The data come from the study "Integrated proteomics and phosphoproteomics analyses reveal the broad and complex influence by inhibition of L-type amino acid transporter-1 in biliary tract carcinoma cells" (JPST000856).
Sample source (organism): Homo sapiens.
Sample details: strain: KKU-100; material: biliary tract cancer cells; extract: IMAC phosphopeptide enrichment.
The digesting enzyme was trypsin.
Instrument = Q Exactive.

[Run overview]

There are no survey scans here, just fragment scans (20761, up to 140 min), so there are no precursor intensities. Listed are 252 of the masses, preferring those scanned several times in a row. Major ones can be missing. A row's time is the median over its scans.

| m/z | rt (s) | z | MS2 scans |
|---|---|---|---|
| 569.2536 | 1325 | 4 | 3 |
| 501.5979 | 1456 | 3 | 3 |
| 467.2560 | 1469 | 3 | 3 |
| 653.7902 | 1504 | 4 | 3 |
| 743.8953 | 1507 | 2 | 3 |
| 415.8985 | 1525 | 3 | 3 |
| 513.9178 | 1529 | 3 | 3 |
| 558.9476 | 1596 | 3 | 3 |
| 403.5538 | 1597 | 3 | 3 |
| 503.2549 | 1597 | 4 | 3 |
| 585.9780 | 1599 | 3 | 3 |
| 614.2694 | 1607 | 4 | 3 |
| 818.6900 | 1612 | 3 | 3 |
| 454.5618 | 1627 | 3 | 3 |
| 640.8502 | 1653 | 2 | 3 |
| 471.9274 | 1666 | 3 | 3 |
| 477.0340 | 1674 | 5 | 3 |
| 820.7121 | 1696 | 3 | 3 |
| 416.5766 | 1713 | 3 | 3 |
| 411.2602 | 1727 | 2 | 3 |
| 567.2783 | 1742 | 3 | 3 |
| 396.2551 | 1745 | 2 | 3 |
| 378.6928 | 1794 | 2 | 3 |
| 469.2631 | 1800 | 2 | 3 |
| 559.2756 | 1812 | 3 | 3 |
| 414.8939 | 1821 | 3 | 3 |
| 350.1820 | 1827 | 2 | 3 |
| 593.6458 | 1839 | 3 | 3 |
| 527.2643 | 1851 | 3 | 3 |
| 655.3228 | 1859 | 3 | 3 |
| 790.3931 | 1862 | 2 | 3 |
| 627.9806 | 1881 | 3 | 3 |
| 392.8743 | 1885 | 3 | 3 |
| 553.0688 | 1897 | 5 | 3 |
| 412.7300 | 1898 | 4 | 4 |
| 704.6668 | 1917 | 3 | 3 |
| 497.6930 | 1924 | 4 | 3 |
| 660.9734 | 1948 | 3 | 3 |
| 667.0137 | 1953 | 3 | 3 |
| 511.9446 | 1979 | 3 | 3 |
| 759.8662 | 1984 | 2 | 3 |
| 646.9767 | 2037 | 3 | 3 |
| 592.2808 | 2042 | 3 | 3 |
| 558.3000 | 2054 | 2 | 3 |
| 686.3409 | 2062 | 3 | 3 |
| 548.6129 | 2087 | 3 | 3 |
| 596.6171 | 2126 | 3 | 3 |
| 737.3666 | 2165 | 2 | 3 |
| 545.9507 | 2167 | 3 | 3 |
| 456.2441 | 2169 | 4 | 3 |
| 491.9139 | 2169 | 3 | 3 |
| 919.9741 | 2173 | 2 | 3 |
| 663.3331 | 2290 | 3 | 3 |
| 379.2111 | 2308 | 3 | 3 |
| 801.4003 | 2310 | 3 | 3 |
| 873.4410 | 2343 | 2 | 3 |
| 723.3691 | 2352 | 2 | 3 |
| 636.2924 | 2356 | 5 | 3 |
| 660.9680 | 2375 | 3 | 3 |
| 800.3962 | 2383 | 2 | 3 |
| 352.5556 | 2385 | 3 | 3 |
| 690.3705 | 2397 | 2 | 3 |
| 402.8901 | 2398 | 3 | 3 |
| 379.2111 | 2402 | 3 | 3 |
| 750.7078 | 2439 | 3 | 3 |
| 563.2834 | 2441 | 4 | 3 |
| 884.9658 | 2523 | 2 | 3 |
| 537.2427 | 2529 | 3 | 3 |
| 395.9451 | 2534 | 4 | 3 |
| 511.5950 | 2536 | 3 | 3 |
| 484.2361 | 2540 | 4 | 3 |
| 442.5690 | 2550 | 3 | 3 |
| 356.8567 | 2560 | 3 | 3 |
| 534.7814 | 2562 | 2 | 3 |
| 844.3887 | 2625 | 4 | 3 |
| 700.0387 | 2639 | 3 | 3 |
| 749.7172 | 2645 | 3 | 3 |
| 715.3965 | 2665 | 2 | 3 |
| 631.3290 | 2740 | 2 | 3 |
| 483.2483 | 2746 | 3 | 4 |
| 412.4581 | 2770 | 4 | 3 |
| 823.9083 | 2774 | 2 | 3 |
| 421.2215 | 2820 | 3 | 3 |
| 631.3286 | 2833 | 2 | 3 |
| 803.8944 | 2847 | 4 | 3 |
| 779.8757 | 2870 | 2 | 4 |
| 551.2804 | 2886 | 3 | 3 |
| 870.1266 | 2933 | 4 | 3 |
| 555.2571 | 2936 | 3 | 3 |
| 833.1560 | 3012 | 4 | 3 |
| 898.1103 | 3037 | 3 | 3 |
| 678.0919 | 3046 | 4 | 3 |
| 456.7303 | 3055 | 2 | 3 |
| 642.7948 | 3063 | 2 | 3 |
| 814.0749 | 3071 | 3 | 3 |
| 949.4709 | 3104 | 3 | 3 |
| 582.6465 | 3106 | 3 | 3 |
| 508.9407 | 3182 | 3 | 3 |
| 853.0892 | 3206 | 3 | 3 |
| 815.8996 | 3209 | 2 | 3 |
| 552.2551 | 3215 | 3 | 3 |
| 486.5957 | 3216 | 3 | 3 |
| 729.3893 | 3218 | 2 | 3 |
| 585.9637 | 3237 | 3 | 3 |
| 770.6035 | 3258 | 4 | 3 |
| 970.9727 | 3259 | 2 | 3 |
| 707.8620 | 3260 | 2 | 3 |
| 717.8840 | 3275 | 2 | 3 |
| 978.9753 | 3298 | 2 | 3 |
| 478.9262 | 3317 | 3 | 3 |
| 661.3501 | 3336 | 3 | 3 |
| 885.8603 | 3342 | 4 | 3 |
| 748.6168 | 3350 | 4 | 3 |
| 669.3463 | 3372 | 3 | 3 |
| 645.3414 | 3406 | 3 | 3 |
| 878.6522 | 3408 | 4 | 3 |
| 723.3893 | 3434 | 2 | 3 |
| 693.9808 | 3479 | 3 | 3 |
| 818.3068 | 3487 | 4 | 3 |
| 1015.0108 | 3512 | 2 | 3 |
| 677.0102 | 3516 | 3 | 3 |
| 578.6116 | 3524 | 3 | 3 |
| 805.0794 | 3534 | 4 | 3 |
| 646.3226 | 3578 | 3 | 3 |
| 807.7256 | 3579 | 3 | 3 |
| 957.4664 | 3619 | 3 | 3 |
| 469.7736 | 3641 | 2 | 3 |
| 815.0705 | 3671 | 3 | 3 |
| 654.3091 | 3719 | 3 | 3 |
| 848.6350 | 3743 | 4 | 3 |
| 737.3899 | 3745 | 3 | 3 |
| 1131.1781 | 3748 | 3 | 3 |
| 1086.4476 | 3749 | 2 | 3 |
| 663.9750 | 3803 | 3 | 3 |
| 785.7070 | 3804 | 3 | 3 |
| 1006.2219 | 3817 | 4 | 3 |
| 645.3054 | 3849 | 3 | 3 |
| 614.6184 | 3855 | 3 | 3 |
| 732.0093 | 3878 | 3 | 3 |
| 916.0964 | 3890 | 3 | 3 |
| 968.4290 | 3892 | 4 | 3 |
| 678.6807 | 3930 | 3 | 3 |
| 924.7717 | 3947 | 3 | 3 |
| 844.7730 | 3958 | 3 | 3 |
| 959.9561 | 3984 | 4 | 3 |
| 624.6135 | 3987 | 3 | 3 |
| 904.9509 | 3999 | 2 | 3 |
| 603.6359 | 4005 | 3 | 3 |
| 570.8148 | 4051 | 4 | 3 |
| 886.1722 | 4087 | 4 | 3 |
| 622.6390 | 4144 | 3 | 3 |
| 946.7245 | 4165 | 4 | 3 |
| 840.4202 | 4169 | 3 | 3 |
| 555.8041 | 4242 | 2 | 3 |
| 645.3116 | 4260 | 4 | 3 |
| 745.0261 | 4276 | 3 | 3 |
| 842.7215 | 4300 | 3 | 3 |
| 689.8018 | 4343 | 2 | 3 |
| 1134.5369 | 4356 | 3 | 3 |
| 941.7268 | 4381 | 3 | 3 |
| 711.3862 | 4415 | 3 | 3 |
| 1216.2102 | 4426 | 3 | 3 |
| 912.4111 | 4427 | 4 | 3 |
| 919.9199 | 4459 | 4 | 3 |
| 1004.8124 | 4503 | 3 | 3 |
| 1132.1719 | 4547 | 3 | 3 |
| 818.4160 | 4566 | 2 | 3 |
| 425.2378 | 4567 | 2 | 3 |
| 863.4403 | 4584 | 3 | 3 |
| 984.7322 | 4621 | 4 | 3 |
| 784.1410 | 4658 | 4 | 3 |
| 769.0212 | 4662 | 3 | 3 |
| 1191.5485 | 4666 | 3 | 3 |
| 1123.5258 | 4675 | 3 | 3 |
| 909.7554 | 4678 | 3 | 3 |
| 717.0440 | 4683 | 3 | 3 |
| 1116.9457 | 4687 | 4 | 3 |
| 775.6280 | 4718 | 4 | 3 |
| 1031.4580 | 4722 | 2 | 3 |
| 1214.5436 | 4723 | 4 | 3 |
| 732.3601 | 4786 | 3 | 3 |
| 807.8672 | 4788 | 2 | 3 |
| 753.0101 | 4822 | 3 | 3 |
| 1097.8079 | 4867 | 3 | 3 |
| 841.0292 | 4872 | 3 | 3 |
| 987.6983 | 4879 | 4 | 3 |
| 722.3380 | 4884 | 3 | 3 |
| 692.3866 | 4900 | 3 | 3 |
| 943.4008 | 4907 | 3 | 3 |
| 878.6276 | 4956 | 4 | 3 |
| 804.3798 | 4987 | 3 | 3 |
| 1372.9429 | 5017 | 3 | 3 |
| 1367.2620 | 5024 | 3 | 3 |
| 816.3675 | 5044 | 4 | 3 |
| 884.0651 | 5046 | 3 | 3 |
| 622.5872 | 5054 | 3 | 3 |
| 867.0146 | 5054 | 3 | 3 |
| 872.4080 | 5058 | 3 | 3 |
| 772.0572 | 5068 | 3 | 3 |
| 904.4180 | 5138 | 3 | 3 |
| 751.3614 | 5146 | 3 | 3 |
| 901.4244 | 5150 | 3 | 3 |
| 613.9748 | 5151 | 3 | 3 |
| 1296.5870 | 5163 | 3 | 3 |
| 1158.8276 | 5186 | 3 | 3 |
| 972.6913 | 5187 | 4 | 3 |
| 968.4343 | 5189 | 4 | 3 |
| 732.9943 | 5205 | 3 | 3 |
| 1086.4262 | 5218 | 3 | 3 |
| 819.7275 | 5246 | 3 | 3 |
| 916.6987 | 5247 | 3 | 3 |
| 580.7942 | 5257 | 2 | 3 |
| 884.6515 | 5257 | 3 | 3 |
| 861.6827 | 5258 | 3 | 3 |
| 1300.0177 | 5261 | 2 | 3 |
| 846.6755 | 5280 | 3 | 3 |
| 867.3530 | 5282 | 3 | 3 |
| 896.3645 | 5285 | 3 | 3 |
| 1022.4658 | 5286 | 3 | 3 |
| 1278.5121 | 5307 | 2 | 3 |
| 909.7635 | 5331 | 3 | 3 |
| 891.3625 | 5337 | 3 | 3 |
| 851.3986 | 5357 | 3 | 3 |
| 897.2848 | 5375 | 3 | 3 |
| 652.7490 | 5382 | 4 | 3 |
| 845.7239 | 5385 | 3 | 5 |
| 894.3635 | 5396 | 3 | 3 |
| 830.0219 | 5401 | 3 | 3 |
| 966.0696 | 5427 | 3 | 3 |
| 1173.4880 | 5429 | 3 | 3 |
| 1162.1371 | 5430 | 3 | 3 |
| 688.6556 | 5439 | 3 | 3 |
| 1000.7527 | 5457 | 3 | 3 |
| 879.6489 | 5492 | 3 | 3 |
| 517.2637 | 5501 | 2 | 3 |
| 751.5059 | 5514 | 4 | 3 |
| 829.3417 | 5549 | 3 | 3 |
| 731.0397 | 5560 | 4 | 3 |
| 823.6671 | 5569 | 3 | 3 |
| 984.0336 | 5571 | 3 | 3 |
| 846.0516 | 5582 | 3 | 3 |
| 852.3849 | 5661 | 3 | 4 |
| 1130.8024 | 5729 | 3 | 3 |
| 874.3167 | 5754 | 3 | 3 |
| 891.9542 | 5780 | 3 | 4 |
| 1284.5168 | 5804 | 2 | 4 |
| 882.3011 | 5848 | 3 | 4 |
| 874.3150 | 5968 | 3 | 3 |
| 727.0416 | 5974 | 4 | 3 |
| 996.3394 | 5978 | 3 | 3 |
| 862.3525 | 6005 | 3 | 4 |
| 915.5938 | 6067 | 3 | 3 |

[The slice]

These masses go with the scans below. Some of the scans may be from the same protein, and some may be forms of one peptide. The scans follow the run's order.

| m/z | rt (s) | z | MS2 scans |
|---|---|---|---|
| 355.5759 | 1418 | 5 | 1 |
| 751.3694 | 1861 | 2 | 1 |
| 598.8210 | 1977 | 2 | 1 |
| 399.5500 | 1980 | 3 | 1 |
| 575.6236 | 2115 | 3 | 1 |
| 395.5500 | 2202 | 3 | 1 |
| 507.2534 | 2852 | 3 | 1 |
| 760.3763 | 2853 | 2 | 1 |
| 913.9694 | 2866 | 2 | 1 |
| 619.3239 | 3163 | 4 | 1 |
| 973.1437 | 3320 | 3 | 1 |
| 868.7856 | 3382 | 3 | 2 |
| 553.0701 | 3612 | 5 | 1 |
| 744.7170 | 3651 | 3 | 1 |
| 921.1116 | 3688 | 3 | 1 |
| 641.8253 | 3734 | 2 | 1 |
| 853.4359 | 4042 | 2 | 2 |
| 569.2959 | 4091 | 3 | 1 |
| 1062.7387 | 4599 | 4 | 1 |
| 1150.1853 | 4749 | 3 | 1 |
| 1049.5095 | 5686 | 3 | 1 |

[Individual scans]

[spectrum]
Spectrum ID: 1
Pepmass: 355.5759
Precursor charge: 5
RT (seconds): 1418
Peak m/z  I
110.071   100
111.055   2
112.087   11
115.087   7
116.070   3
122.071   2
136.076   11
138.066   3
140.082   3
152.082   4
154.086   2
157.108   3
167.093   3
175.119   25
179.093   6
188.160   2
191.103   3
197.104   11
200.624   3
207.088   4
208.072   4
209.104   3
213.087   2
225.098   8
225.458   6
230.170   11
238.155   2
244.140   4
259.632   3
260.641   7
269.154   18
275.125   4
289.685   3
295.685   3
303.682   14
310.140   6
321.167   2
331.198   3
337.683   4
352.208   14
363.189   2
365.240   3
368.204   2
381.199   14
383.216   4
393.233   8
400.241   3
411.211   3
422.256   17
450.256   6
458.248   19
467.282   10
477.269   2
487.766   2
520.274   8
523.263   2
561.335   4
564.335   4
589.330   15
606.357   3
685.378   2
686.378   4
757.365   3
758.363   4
Ranked matches:
#1 (tmt)-YGRPPDSHHS(ph)RR (prob. 0.98)
Annotated peaks: Imm-H (110.071); Imm-R-NH3 (112.087); Imm-Y (136.076); y1-H2O (157.108); y1 (175.119); SH-CO internal (197.104); y3-H3PO4²⁺ (200.624); SH-H2O internal (207.088); PD internal (213.087); SH internal (225.098); intact tag (230.170); y4-H3PO4²⁺ (269.154); HH internal (275.125); b3²⁺ (303.682); PPD internal (310.140); y5-H3PO4²⁺ (337.683); b4²⁺ (352.208); a1 (365.240); y6-H3PO4²⁺ (381.199); b1 (393.233); y3-H3PO4 (400.241); a2 (422.256); b2 (450.256); b6²⁺ (458.248); b3-NH3 (589.330); b3 (606.357); b4-NH3 (686.378)

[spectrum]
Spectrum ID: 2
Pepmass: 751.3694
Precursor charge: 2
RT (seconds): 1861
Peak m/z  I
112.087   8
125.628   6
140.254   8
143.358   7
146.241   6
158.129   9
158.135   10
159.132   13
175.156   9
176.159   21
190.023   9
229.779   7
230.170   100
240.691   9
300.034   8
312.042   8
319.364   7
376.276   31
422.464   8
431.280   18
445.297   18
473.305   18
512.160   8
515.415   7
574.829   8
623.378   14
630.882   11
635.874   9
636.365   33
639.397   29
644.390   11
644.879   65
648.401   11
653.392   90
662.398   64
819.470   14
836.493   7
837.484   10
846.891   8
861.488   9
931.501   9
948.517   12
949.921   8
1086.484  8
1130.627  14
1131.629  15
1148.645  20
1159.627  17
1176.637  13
Ranked matches:
#1 (tmt)-SRYS(ph)RS(ph)K(tmt) (prob. 0.70)
#2 (tmt)-SRY(ph)SRS(ph)K(tmt) (prob. 0.10)
#3 something else (prob. 0.20)
The fragments leave the site open.
Annotated peaks (top candidate): Imm-R-NH3 (112.087); intact tag (230.170); y1 (376.276); y2-H3PO4 (445.297); b2 (473.305); b3 (636.365); b5-H3PO4 (861.488)

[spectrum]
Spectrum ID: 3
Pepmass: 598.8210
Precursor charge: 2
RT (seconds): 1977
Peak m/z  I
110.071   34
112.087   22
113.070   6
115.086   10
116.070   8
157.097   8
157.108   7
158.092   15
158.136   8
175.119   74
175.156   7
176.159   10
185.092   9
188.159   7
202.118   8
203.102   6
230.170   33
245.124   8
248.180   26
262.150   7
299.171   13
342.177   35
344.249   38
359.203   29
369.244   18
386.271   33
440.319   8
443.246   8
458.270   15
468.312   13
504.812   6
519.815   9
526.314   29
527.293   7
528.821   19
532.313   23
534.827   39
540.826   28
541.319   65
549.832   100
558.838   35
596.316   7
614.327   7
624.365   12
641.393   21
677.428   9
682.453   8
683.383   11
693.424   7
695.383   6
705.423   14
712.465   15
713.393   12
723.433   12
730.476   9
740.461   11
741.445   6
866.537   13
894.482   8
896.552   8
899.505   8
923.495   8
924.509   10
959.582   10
Ranked matches:
#1 (tmt)-RVSS(ph)VPSR (prob. 0.95)
Annotated peaks: Imm-R-NH3 (112.087); y1-H2O (157.108); y1-NH3 (158.092); y1 (175.119); intact tag (230.170); y2-NH3 (245.124); y2 (262.150); y3-NH3 (342.177); y3 (359.203); b1 (386.271); y4 (458.270); b2-NH3 (468.312); y5-H3PO4 (527.293); precursor-H3PO4²⁺ (549.832); y6-H3PO4 (614.327); b4-H3PO4 (641.393); y7-H3PO4 (713.393); b5-H3PO4 (740.461)

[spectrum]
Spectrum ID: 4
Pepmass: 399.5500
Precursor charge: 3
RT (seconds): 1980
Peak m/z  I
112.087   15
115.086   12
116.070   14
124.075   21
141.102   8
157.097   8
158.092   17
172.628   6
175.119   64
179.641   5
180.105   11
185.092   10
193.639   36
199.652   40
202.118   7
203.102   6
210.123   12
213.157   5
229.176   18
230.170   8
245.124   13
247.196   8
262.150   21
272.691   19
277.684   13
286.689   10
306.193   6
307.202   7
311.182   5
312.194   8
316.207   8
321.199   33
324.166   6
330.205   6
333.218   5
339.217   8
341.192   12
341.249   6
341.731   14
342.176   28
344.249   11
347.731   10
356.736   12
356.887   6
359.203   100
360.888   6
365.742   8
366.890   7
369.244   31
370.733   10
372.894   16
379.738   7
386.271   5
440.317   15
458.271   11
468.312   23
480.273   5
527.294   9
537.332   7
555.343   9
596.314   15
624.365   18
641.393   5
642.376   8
Same neutral mass as scan 3, in a different charge state and at about the same time. Shared peaks include scan 3's b1, y1, y2, y3 and y4.
Ranked matches:
#1 (tmt)-RVSS(ph)VPSR (prob. 0.80)
#2 (tmt)-RVS(ph)SVPSR (prob. 0.15)
The fragments leave the site open.
Annotated peaks (top candidate): Imm-R-NH3 (112.087); PS-CO internal (157.097); y1-NH3 (158.092); y1 (175.119); y3²⁺ (180.105); PS internal (185.092); b1²⁺ (193.639); intact tag (230.170); y2-NH3 (245.124); y2 (262.150); b3-H2O²⁺ (277.684); b3²⁺ (286.689); b4-H3PO4²⁺ (321.199); y3-H2O (341.192); y3-NH3 (342.176); y3 (359.203); precursor-H3PO4³⁺ (366.890); b5-H3PO4²⁺ (370.733); b1 (386.271); y4 (458.271); b2-NH3 (468.312); y5-H3PO4 (527.294); b3-NH3 (555.343); b4-H3PO4 (641.393)

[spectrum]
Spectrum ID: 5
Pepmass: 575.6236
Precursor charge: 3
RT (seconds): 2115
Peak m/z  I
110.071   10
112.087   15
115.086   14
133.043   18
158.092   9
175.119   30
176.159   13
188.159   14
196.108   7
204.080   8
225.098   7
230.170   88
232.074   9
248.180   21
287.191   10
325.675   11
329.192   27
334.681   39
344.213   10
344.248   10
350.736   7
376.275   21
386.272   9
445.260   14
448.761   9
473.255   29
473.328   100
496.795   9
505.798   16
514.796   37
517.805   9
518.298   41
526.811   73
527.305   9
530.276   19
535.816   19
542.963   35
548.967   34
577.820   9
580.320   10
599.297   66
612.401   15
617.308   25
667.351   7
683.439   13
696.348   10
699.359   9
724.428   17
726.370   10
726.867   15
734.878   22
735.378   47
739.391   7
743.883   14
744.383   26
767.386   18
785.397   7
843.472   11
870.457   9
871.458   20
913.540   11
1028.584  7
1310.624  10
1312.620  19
Ranked matches:
#1 (tmt)-GGEGS(ph)PAC(cam)ARPK(tmt) (prob. 0.99)
Annotated peaks: Imm-R-NH3 (112.087); Imm-C(cam) (133.043); intact tag (230.170); b1 (287.191); b2 (344.213); y4²⁺ (350.736); y1 (376.275); a3 (445.260); b3 (473.255); y2 (473.328); y7²⁺ (514.796); b4 (530.276); precursor-H3PO4³⁺ (542.963); y9-H3PO4²⁺ (577.820); b5-H3PO4 (599.297); y3-NH3 (612.401); y4-NH3 (683.439); b6-H3PO4 (696.348); b7-H3PO4 (767.386); y5-NH3 (843.472); y7 (1028.584)

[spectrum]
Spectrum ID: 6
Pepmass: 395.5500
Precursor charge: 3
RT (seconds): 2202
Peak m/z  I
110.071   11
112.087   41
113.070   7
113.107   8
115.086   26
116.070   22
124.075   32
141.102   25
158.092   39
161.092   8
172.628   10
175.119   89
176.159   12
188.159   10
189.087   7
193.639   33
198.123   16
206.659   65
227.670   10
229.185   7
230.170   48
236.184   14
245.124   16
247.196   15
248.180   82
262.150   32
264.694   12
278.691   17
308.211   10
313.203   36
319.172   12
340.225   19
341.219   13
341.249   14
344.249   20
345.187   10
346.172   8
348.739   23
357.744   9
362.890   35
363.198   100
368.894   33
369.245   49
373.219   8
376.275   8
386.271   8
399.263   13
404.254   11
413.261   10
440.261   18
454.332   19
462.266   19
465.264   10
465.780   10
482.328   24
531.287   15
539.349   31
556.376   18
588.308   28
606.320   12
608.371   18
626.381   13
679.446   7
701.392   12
Ranked matches:
#1 (tmt)-RIGS(ph)VTSR (prob. 0.99)
Annotated peaks: Imm-R-NH3 (112.087); y1-NH3 (158.092); TS-CO internal (161.092); y1 (175.119); TS internal (189.087); b1²⁺ (193.639); intact tag (230.170); y2-NH3 (245.124); y2 (262.150); b3²⁺ (278.691); b4-H3PO4²⁺ (313.203); y3-H2O (345.187); y3-NH3 (346.172); precursor-H3PO4³⁺ (362.890); y3 (363.198); b1 (386.271); b6-H3PO4²⁺ (413.261); y4 (462.266); b2-NH3 (482.328); y5-H3PO4 (531.287); b3-NH3 (539.349); b3 (556.376); y6-H3PO4 (588.308); y7-H3PO4 (701.392)

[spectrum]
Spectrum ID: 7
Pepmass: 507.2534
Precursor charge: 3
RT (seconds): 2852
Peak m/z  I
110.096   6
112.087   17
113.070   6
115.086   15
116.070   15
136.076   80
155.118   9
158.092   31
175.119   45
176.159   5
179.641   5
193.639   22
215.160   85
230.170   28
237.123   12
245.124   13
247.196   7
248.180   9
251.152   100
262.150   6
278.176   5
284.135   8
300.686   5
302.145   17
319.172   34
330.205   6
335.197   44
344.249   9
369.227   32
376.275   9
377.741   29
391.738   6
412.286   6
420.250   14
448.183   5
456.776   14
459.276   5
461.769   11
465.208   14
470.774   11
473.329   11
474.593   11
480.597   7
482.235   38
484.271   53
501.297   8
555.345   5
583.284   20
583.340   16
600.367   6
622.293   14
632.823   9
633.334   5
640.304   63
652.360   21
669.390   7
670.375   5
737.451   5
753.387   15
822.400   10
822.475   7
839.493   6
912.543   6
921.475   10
Ranked matches:
#1 (tmt)-RDVS(ph)LGTYGSR (prob. 0.99)
Annotated peaks: Imm-R-NH3 (112.087); Imm-Y (136.076); y1-NH3 (158.092); y1 (175.119); b1²⁺ (193.639); intact tag (230.170); y2-NH3 (245.124); b2²⁺ (251.152); y2 (262.150); b3²⁺ (300.686); y3-NH3 (302.145); y3 (319.172); b4-H3PO4²⁺ (335.197); b5-H3PO4²⁺ (391.738); b6-H3PO4²⁺ (420.250); y4-NH3 (465.208); b7-H3PO4²⁺ (470.774); precursor-H3PO4³⁺ (474.593); y4 (482.235); b2-NH3 (484.271); b2 (501.297); y5 (583.284); b3-NH3 (583.340); b3 (600.367); y6-H2O (622.293); y6 (640.304); b4-H3PO4 (669.390); y7 (753.387); b6-H3PO4 (839.493); y9-H3PO4 (921.475)

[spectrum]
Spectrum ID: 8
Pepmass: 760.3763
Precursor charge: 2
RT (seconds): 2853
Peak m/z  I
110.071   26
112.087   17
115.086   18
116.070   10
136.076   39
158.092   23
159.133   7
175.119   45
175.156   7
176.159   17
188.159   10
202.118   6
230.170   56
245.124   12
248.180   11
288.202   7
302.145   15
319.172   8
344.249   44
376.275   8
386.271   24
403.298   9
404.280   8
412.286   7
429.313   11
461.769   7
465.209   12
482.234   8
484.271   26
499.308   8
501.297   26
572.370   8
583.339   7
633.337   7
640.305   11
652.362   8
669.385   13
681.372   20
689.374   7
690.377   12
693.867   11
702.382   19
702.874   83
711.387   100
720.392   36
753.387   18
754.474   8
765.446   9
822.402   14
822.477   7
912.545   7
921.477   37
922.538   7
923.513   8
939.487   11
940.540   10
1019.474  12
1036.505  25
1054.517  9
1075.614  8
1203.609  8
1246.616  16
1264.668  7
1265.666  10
The same neutral mass as scan 7, at another charge and at about the same time. Recurring here: scan 7's b2, y1, y3, y4, y6 and y7.
Ranked matches:
#1 (tmt)-RDVS(ph)LGTYGSR (prob. 0.99)
Annotated peaks: Imm-R-NH3 (112.087); Imm-Y (136.076); y1-NH3 (158.092); y1 (175.119); intact tag (230.170); y2-NH3 (245.124); y3-NH3 (302.145); y3 (319.172); b1 (386.271); y4-NH3 (465.209); y4 (482.234); b2-NH3 (484.271); b2 (501.297); a3 (572.370); b3-NH3 (583.339); y6 (640.305); b4-H3PO4 (669.385); precursor-H3PO4²⁺ (711.387); y7 (753.387); y8-H3PO4 (822.402); y9-H3PO4 (921.477); b7-H3PO4 (940.540); y10-H3PO4 (1036.505)

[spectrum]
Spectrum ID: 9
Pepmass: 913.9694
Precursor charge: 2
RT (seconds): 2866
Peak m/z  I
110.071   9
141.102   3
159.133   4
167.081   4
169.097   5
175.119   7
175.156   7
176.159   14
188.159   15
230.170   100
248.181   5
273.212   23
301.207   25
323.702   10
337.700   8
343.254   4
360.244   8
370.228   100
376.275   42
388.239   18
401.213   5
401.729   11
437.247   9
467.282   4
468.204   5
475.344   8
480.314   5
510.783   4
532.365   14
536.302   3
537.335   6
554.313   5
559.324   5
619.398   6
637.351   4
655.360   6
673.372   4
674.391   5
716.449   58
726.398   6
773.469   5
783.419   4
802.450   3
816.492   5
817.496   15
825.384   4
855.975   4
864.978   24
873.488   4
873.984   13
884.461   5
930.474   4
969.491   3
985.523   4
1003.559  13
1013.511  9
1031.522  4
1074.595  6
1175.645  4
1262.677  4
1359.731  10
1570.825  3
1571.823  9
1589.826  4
Ranked matches:
#1 (tmt)-AS(ph)PSTAGETPSGVK(tmt) (prob. 0.99)
Annotated peaks: intact tag (230.170); a1 (273.212); b1 (301.207); b2-H3PO4 (370.228); y1 (376.275); b3-H3PO4 (467.282); b2 (468.204); y2 (475.344); y3 (532.365); b4-H3PO4 (554.313); y4 (619.398); b5-H3PO4 (655.360); y5 (716.449); b6-H3PO4 (726.398); b7-H3PO4 (783.419); y6 (817.496); precursor-H3PO4²⁺ (864.978); y8 (1003.559); b9-H3PO4 (1013.511); y9 (1074.595); y10 (1175.645); y11 (1262.677); y12 (1359.731)

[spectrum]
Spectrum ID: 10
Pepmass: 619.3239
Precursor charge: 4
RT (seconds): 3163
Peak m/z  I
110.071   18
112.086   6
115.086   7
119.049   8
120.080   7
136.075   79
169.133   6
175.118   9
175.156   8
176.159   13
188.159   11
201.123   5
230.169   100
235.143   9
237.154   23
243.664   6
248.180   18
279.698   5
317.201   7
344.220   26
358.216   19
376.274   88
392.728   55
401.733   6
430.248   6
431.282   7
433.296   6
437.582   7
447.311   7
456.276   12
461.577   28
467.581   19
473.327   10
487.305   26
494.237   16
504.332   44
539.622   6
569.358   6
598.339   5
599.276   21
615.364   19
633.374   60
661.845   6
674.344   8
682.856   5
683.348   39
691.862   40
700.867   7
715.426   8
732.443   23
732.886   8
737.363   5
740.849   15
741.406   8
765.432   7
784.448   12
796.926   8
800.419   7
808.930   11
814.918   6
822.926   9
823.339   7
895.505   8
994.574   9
Ranked matches:
#1 (tmt)-SRIES(ph)PERTDVYVEQK(tmt) (prob. 0.99)
Annotated peaks: Imm-R-NH3 (112.086); Imm-Y (136.075); intact tag (230.169); b2²⁺ (237.154); b1 (317.201); b4²⁺ (358.216); y1 (376.274); b5-H3PO4²⁺ (392.728); b2-NH3 (456.276); y2-NH3 (487.305); b10³⁺ (494.237); y2 (504.332); b3-NH3 (569.358); PERTD internal (599.276); y3-H2O (615.364); y3 (633.374); b10-H3PO4²⁺ (691.862); b4 (715.426); y4 (732.443); b10²⁺ (740.849); b5-H3PO4 (784.448); y11²⁺ (796.926); b12-H3PO4²⁺ (822.926); y5 (895.505); y6 (994.574)

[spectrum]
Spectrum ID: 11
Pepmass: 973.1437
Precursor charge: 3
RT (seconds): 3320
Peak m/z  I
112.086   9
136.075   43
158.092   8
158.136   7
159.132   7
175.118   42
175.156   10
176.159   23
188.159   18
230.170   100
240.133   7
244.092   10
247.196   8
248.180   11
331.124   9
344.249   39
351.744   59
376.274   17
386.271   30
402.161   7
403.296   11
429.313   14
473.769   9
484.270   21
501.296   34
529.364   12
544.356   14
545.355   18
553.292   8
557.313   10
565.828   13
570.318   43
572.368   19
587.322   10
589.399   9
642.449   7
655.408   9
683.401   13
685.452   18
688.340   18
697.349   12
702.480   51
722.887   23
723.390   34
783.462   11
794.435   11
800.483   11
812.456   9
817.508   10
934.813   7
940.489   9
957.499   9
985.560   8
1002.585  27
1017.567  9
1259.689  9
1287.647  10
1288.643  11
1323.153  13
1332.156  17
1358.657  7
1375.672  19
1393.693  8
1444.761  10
Ranked matches:
#1 (tmt)-RDS(ph)LGAYASQDANEQGQDLGK(tmt)R (prob. 0.80)
#2 (tmt)-RDSLGAYAS(ph)QDANEQGQDLGK(tmt)R (prob. 0.20)
The fragments leave the site open.
Annotated peaks (top candidate): Imm-R-NH3 (112.086); Imm-Y (136.075); y1-NH3 (158.092); y1 (175.118); intact tag (230.170); QD internal (244.092); SQD internal (331.124); y4²⁺ (351.744); b1 (386.271); ASQD internal (402.161); b2-NH3 (484.270); b2 (501.296); y8-NH3²⁺ (557.313); y8²⁺ (565.828); b3-H3PO4 (570.318); y3-NH3 (572.368); y3 (589.399); b4-H3PO4 (683.401); y4-NH3 (685.452); b11-H3PO4²⁺ (688.340); y4 (702.480); y11²⁺ (722.887); y11²⁺ 13C (723.390); y5-NH3 (800.483); y5 (817.508); precursor-H3PO4³⁺ (940.489); y7-NH3 (985.560); y7 (1002.585); y9 (1259.689); b21-H3PO4²⁺ (1323.153); b11-H3PO4 (1375.672); y11 (1444.761)

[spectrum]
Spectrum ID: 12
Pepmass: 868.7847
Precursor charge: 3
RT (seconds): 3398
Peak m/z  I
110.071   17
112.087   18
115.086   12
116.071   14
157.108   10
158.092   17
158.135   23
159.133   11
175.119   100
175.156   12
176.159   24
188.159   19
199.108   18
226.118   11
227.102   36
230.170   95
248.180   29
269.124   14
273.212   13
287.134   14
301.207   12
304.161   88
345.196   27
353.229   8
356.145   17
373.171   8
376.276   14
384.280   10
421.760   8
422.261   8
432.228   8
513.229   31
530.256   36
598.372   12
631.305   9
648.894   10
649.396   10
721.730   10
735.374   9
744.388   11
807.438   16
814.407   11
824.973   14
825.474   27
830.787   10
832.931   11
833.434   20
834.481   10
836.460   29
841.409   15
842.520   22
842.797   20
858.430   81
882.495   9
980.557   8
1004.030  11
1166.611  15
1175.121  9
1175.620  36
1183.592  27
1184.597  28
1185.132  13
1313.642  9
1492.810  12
Ranked matches: unknown

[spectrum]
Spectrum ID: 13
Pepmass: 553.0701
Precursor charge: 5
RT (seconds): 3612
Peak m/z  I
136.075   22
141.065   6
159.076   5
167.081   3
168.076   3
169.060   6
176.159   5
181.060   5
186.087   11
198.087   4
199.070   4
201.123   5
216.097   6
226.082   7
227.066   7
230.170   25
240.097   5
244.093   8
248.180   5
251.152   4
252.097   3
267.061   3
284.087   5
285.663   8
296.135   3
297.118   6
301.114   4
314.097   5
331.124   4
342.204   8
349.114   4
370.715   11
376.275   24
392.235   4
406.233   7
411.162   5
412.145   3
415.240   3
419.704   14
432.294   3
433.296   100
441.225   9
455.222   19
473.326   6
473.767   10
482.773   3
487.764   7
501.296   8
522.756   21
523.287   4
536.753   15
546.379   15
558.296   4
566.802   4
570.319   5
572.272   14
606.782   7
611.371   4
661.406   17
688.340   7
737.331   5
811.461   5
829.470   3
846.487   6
Ranked matches:
#1 (tmt)-RDS(ph)LGAYASQDANEQGQDLGK(tmt) (prob. 0.99)
Annotated peaks: Imm-Y (136.075); AS-H2O internal (141.065); AS internal (159.076); AN internal (186.087); SQ-H2O internal (198.087); SQ internal (216.097); intact tag (230.170); QD internal (244.093); b2²⁺ (251.152); b3-H3PO4²⁺ (285.663); DAN internal (301.114); SQD internal (331.124); b4-H3PO4²⁺ (342.204); b5-H3PO4²⁺ (370.715); y1 (376.275); b6-H3PO4²⁺ (406.233); b5²⁺ (419.704); y2 (433.296); b6²⁺ (455.222); b7-H3PO4²⁺ (487.764); b2 (501.296); b8-H3PO4²⁺ (523.287); b7²⁺ (536.753); y3 (546.379); b9-H3PO4²⁺ (566.802); b3-H3PO4 (570.319); b8²⁺ (572.272); b9-H2O²⁺ (606.782); y4 (661.406); b11-H3PO4²⁺ (688.340); b11²⁺ (737.331); b6-H3PO4 (811.461); y6 (846.487)

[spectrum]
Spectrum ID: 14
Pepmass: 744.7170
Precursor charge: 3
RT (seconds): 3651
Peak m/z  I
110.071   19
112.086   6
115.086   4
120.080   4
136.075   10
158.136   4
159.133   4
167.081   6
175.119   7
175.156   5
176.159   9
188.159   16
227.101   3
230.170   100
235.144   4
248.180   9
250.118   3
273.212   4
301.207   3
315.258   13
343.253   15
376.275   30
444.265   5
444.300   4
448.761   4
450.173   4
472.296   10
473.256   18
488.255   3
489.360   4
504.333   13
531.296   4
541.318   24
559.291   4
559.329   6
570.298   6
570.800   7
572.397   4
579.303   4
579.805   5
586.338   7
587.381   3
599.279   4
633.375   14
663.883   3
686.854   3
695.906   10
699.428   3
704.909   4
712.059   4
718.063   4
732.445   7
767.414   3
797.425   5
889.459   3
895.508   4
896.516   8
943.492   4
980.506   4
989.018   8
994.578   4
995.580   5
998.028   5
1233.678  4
Ranked matches:
#1 (tmt)-IES(ph)PERTDVYVEQK(tmt) isolated at M+1 (prob. 0.75)
#2 (tmt)-IESPERT(ph)DVYVEQK(tmt) isolated at M+1 (prob. 0.25)
The fragments leave the site open.
Annotated peaks (top candidate): Imm-R-NH3 (112.086); Imm-Y (136.075); intact tag (230.170); a1 (315.258); b1 (343.253); y1 (376.275); a2 (444.300); b2 (472.296); y2 (504.333); b3-H3PO4 (541.318); b8-H3PO4²⁺ (570.298); b8-H3PO4²⁺ 13C (570.800); PERTD internal (599.279); y3 (633.375); y4 (732.445); b5-H3PO4 (767.414); y5 (895.508); y5 13C (896.516); y6 (994.578); y6 13C (995.580)

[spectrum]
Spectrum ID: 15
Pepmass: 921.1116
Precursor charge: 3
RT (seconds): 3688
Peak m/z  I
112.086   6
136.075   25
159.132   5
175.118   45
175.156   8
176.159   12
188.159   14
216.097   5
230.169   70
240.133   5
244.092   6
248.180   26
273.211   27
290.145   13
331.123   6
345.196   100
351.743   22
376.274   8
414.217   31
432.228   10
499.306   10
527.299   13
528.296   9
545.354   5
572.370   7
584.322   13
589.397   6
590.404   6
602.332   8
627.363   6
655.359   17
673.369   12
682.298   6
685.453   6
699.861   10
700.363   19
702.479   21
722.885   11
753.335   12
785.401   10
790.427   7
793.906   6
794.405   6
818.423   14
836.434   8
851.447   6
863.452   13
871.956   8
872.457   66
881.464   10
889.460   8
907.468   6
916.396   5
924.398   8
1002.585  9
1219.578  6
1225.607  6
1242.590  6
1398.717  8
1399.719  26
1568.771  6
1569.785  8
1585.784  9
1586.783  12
Ranked matches:
#1 (tmt)-DS(ph)LGAYASQDANEQGQDLGK(tmt)R (prob. 0.99)
Annotated peaks: Imm-R-NH3 (112.086); Imm-Y (136.075); y1 (175.118); SQ internal (216.097); intact tag (230.169); QD internal (244.092); SQD internal (331.123); b1 (345.196); y4²⁺ (351.743); b2-H3PO4 (414.217); b3-H3PO4 (527.299); y3-NH3 (572.370); b4-H3PO4 (584.322); y3 (589.397); b5-H3PO4 (655.359); b4 (682.298); y4-NH3 (685.453); y4 (702.479); y11²⁺ (722.885); b5 (753.335); b6-H3PO4 (818.423); b7-H3PO4 (889.460); b6 (916.396); y7 (1002.585); b10-H3PO4 (1219.578)

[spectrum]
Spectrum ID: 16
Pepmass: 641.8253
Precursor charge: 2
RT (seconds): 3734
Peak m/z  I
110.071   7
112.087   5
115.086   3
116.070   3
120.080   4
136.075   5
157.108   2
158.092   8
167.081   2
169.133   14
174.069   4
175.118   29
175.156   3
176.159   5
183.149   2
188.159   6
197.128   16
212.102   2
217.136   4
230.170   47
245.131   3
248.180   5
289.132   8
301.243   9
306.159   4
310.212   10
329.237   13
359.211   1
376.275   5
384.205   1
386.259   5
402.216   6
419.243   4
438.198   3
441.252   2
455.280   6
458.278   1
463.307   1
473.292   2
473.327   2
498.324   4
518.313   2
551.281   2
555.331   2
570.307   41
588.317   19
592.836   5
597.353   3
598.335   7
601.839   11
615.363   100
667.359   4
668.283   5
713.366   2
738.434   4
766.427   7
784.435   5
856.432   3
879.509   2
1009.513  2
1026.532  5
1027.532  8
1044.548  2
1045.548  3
Ranked matches:
#1 (tmt)-VGS(ph)DPVLMR (prob. 0.99)
Annotated peaks: Imm-R-NH3 (112.087); y1-H2O (157.108); y1-NH3 (158.092); PV-CO internal (169.133); y1 (175.118); PV internal (197.128); LM-CO internal (217.136); intact tag (230.170); LM internal (245.131); y2-NH3 (289.132); a1 (301.243); y2 (306.159); PVL internal (310.212); b1 (329.237); b2 (386.259); y3-NH3 (402.216); y3 (419.243); PVLM internal (441.252); b3-H3PO4 (455.280); y4 (518.313); b4-H3PO4 (570.307); precursor-H3PO4²⁺ (592.836); y5-NH3 (598.335); y5 (615.363); b5-H3PO4 (667.359); b4 (668.283); y6-NH3 (713.366); b6-H3PO4 (766.427); y8-H3PO4 (856.432); b7-H3PO4 (879.509)

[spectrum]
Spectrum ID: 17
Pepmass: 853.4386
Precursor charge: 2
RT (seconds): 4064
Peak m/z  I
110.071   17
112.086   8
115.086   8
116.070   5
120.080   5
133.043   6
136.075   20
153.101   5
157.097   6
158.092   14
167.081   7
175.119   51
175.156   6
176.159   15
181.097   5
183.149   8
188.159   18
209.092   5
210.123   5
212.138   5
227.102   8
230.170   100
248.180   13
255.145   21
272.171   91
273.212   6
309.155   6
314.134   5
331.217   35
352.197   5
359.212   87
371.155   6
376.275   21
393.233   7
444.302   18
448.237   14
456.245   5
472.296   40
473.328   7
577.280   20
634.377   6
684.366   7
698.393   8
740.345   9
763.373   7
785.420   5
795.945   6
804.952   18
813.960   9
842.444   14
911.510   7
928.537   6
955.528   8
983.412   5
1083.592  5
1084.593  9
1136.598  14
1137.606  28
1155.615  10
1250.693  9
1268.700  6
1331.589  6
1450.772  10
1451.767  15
Ranked matches:
#1 (tmt)-ELPESGIQLGT(ph)PR (prob. 0.99)
Annotated peaks: Imm-R-NH3 (112.086); y1-NH3 (158.092); y1 (175.119); PE-H2O internal (209.092); PE internal (227.102); intact tag (230.170); y2-NH3 (255.145); y2 (272.171); PES internal (314.134); a1 (331.217); b1 (359.212); PESG internal (371.155); a2 (444.302); b2 (472.296); b4 (698.393); b5 (785.420); b6 (842.444); b7 (955.528); b8 (1083.592); y11-H3PO4 (1136.598)

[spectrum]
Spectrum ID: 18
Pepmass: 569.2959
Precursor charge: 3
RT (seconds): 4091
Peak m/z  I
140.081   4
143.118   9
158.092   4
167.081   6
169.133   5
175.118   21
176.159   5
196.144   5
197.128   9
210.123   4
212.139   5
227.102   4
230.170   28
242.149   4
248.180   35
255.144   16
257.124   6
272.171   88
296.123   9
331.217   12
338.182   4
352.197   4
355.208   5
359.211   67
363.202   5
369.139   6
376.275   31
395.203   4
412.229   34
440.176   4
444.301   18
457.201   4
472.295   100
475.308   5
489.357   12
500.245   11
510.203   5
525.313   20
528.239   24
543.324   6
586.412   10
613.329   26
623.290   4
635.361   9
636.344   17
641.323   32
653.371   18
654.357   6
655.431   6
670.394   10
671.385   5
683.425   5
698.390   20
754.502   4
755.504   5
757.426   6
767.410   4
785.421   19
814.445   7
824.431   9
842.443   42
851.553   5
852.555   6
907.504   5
The same neutral mass as scan 17, in a different charge state and at about the same time. Recurring here: scan 17's b1, b2, b4, b5, b6, y1 and y2.
Ranked matches:
#1 (tmt)-ELPESGIQLGT(ph)PR (prob. 0.99)
Annotated peaks: y1-NH3 (158.092); y1 (175.118); PE internal (227.102); intact tag (230.170); IQ internal (242.149); y2-NH3 (255.144); y2 (272.171); a1 (331.217); y3-H3PO4 (355.208); b1 (359.211); y4-H3PO4 (412.229); a2 (444.301); b2 (472.295); y4 (510.203); y5-H3PO4 (525.313); y5 (623.290); y6-H3PO4 (653.371); a4 (670.394); b4 (698.390); a5 (757.426); b5-H2O (767.410); b5 (785.421); a6 (814.445); b6-H2O (824.431); b6 (842.443)

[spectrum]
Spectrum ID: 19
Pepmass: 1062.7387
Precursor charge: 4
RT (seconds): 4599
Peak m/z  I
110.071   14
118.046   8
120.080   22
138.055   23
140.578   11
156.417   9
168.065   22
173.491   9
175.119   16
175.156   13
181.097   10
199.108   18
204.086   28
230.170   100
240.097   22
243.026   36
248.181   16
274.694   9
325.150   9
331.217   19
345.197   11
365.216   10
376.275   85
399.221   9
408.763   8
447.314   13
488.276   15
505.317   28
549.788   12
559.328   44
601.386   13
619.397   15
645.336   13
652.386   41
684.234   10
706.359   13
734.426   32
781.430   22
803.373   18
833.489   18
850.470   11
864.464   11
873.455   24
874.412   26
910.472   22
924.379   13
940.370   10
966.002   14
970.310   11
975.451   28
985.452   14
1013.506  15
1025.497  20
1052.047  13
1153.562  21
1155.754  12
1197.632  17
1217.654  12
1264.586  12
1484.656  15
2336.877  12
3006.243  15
Ranked matches:
#1 (tmt)-TLDAQDRS(ph)FGTRPLSSGFS(ph)PEEAQQQDEEFEK(tmt) (prob. 0.40)
#2 (tmt)-TLDAQDRS(ph)FGTRPLSS(ph)GFSPEEAQQQDEEFEK(tmt) (prob. 0.10)
#3 (tmt)-TLDAQDRS(ph)FGTRPLS(ph)SGFSPEEAQQQDEEFEK(tmt) (prob. 0.10)
#4 (tmt)-TLDAQDRS(ph)FGT(ph)RPLSSGFSPEEAQQQDEEFEK(tmt) (prob. 0.10)
#5 something else (prob. 0.30)
The fragments leave the site open.
Annotated peaks (top candidate): Imm-F (120.080); intact tag (230.170); b1 (331.217); y1 (376.275); y2 (505.317); b8-H3PO4²⁺ (549.788); b3 (559.328); y3 (652.386); y4 (781.430); b6 (873.455); y5 (910.472); y6 (1025.497); y7 (1153.562); y8-NH3 (1264.586); b11-NH3 (1484.656)

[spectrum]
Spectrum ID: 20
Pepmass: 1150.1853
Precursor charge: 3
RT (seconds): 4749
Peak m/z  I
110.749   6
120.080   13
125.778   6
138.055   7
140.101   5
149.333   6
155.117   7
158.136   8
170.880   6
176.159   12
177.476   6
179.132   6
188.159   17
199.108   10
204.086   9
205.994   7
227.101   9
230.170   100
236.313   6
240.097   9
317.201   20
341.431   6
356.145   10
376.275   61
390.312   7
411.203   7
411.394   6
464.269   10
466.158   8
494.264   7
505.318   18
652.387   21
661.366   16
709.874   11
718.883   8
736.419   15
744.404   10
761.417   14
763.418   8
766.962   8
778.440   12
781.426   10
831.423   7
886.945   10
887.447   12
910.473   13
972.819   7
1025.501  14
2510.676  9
Ranked matches:
#1 (tmt)-SFGTRPLSS(ph)GFS(ph)PEEAQQQDEEFEK(tmt) (prob. 0.45)
#2 (tmt)-SFGTRPLS(ph)SGFS(ph)PEEAQQQDEEFEK(tmt) (prob. 0.35)
#3 (tmt)-SFGTRPLS(ph)S(ph)GFSPEEAQQQDEEFEK(tmt) (prob. 0.10)
The fragments leave the site open.
Annotated peaks (top candidate): Imm-F (120.080); intact tag (230.170); b1 (317.201); PEE internal (356.145); y1 (376.275); b2 (464.269); y2 (505.318); y3 (652.387); b5-NH3 (761.417); y4-H2O (763.418); b5 (778.440); y4 (781.426); y5 (910.473); y6 (1025.501)

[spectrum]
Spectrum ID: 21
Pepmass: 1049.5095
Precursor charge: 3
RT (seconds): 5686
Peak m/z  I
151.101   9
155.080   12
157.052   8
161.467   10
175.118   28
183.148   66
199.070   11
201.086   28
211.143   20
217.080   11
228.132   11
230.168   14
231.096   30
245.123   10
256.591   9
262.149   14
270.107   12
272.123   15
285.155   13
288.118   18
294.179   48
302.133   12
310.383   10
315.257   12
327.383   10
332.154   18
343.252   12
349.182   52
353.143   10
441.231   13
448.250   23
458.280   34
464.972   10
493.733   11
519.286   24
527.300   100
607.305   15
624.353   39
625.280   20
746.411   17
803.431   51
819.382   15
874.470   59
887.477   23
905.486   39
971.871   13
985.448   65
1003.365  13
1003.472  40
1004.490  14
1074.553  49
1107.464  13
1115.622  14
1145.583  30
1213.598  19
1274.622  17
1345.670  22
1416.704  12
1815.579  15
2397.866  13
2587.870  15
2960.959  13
Ranked matches:
#1 (tmt)-LDS(ph)PPPSPITEASEAAEAAEAGNLAVSSR (prob. 0.99)
Annotated peaks: y1 (175.118); PI-CO internal (183.148); SE-H2O internal (199.070); EA internal (201.086); PI internal (211.143); SE internal (217.080); NL internal (228.132); intact tag (230.168); TE internal (231.096); y2-NH3 (245.123); y2 (262.149); EAS-H2O internal (270.107); EAA internal (272.123); GNL internal (285.155); EAS internal (288.118); TEA internal (302.133); a1 (315.257); y3-NH3 (332.154); b1 (343.252); y3 (349.182); PITE internal (441.231); y4 (448.250); b2 (458.280); y5 (519.286); b3-H3PO4 (527.300); b4-H3PO4 (624.353); b3 (625.280); y7 (746.411); y8 (803.431); b5 (819.382); y9 (874.470); b7-H3PO4 (905.486); b7-H2O (985.448); b7 (1003.472); y11 (1074.553); b9-H3PO4 (1115.622); y12 (1145.583); b9 (1213.598); y13 (1274.622); y14 (1345.670); y15 (1416.704)

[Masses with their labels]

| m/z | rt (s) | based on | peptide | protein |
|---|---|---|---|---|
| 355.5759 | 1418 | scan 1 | (tmt)-YGRPPDSHHS(ph)RR | SRSF2 |
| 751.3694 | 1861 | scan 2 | (tmt)-SRYS(ph)RS(ph)K(tmt) (site uncertain) | SRSF2 |
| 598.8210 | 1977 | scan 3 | (tmt)-RVSS(ph)VPSR | PKP4 |
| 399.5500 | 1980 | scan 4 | (tmt)-RVSS(ph)VPSR (site uncertain) | PKP4 |
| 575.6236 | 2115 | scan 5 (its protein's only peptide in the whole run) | (tmt)-GGEGS(ph)PAC(cam)ARPK(tmt) | GNAL (rests on one peptide) |
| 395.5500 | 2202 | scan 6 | (tmt)-RIGS(ph)VTSR | PKP4 |
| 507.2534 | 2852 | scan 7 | (tmt)-RDVS(ph)LGTYGSR | TNKS1BP1 |
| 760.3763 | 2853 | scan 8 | (tmt)-RDVS(ph)LGTYGSR | TNKS1BP1 |
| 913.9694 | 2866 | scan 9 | (tmt)-AS(ph)PSTAGETPSGVK(tmt) | EIF2B4 |
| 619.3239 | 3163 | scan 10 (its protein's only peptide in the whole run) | (tmt)-SRIES(ph)PERTDVYVEQK(tmt) | ZBTB34 (rests on one peptide) |
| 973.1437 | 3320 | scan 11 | (tmt)-RDS(ph)LGAYASQDANEQGQDLGK(tmt)R (site uncertain) | TNKS1BP1 |
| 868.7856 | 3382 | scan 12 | unknown | - |
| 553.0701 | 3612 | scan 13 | (tmt)-RDS(ph)LGAYASQDANEQGQDLGK(tmt) | TNKS1BP1 |
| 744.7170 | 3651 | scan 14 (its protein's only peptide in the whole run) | (tmt)-IES(ph)PERTDVYVEQK(tmt) isolated at M+1 (site uncertain) | ZBTB34 (rests on one peptide) |
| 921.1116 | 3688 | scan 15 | (tmt)-DS(ph)LGAYASQDANEQGQDLGK(tmt)R | TNKS1BP1 |
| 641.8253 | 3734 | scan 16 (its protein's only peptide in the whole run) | (tmt)-VGS(ph)DPVLMR | CBLB (rests on one peptide) |
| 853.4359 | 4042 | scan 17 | (tmt)-ELPESGIQLGT(ph)PR | EIF2B4 |
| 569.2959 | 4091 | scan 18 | (tmt)-ELPESGIQLGT(ph)PR | EIF2B4 |
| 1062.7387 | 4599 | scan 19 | (tmt)-TLDAQDRS(ph)FGTRPLSSGFS(ph)PEEAQQQDEEFEK(tmt) (only a guess) | TNKS1BP1, if the peptide is right |
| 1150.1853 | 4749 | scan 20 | (tmt)-SFGTRPLSS(ph)GFS(ph)PEEAQQQDEEFEK(tmt) (site uncertain) | TNKS1BP1 |
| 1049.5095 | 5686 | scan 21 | (tmt)-LDS(ph)PPPSPITEASEAAEAAEAGNLAVSSR | TNKS1BP1 |

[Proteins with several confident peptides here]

- Scans 1 and 2: 2 peptides of Serine/arginine-rich splicing factor 2 (SRSF2, Q01130). These scans cover residues 92-103 and 142-148 of its 221 residues.
- Scans 3, 4 and 6: 2 peptides of Plakophilin-4 (PKP4, Q99569). These scans cover residues 211-218 and 287-294 of its 1192 residues.
- Scans 7, 8, 11, 13, 15, 20 and 21: 6 peptides of 182 kDa tankyrase-1-binding protein (TNKS1BP1, Q9C0C2). These scans cover residues 492-520, 891-912, 933-943 and 976-1000 of its 1729 residues. Scan 19 may belong here too.
- Scans 9, 17 and 18: 2 peptides of Translation initiation factor eIF2B subunit delta (EIF2B4, Q9UI10). These scans cover residues 76-88 and 129-142 of its 523 residues.
- Scans 10 and 14: 2 peptides of Zinc finger and BTB domain-containing protein 34 (ZBTB34, Q8NCN2). These scans cover residues 459-474 of its 500 residues.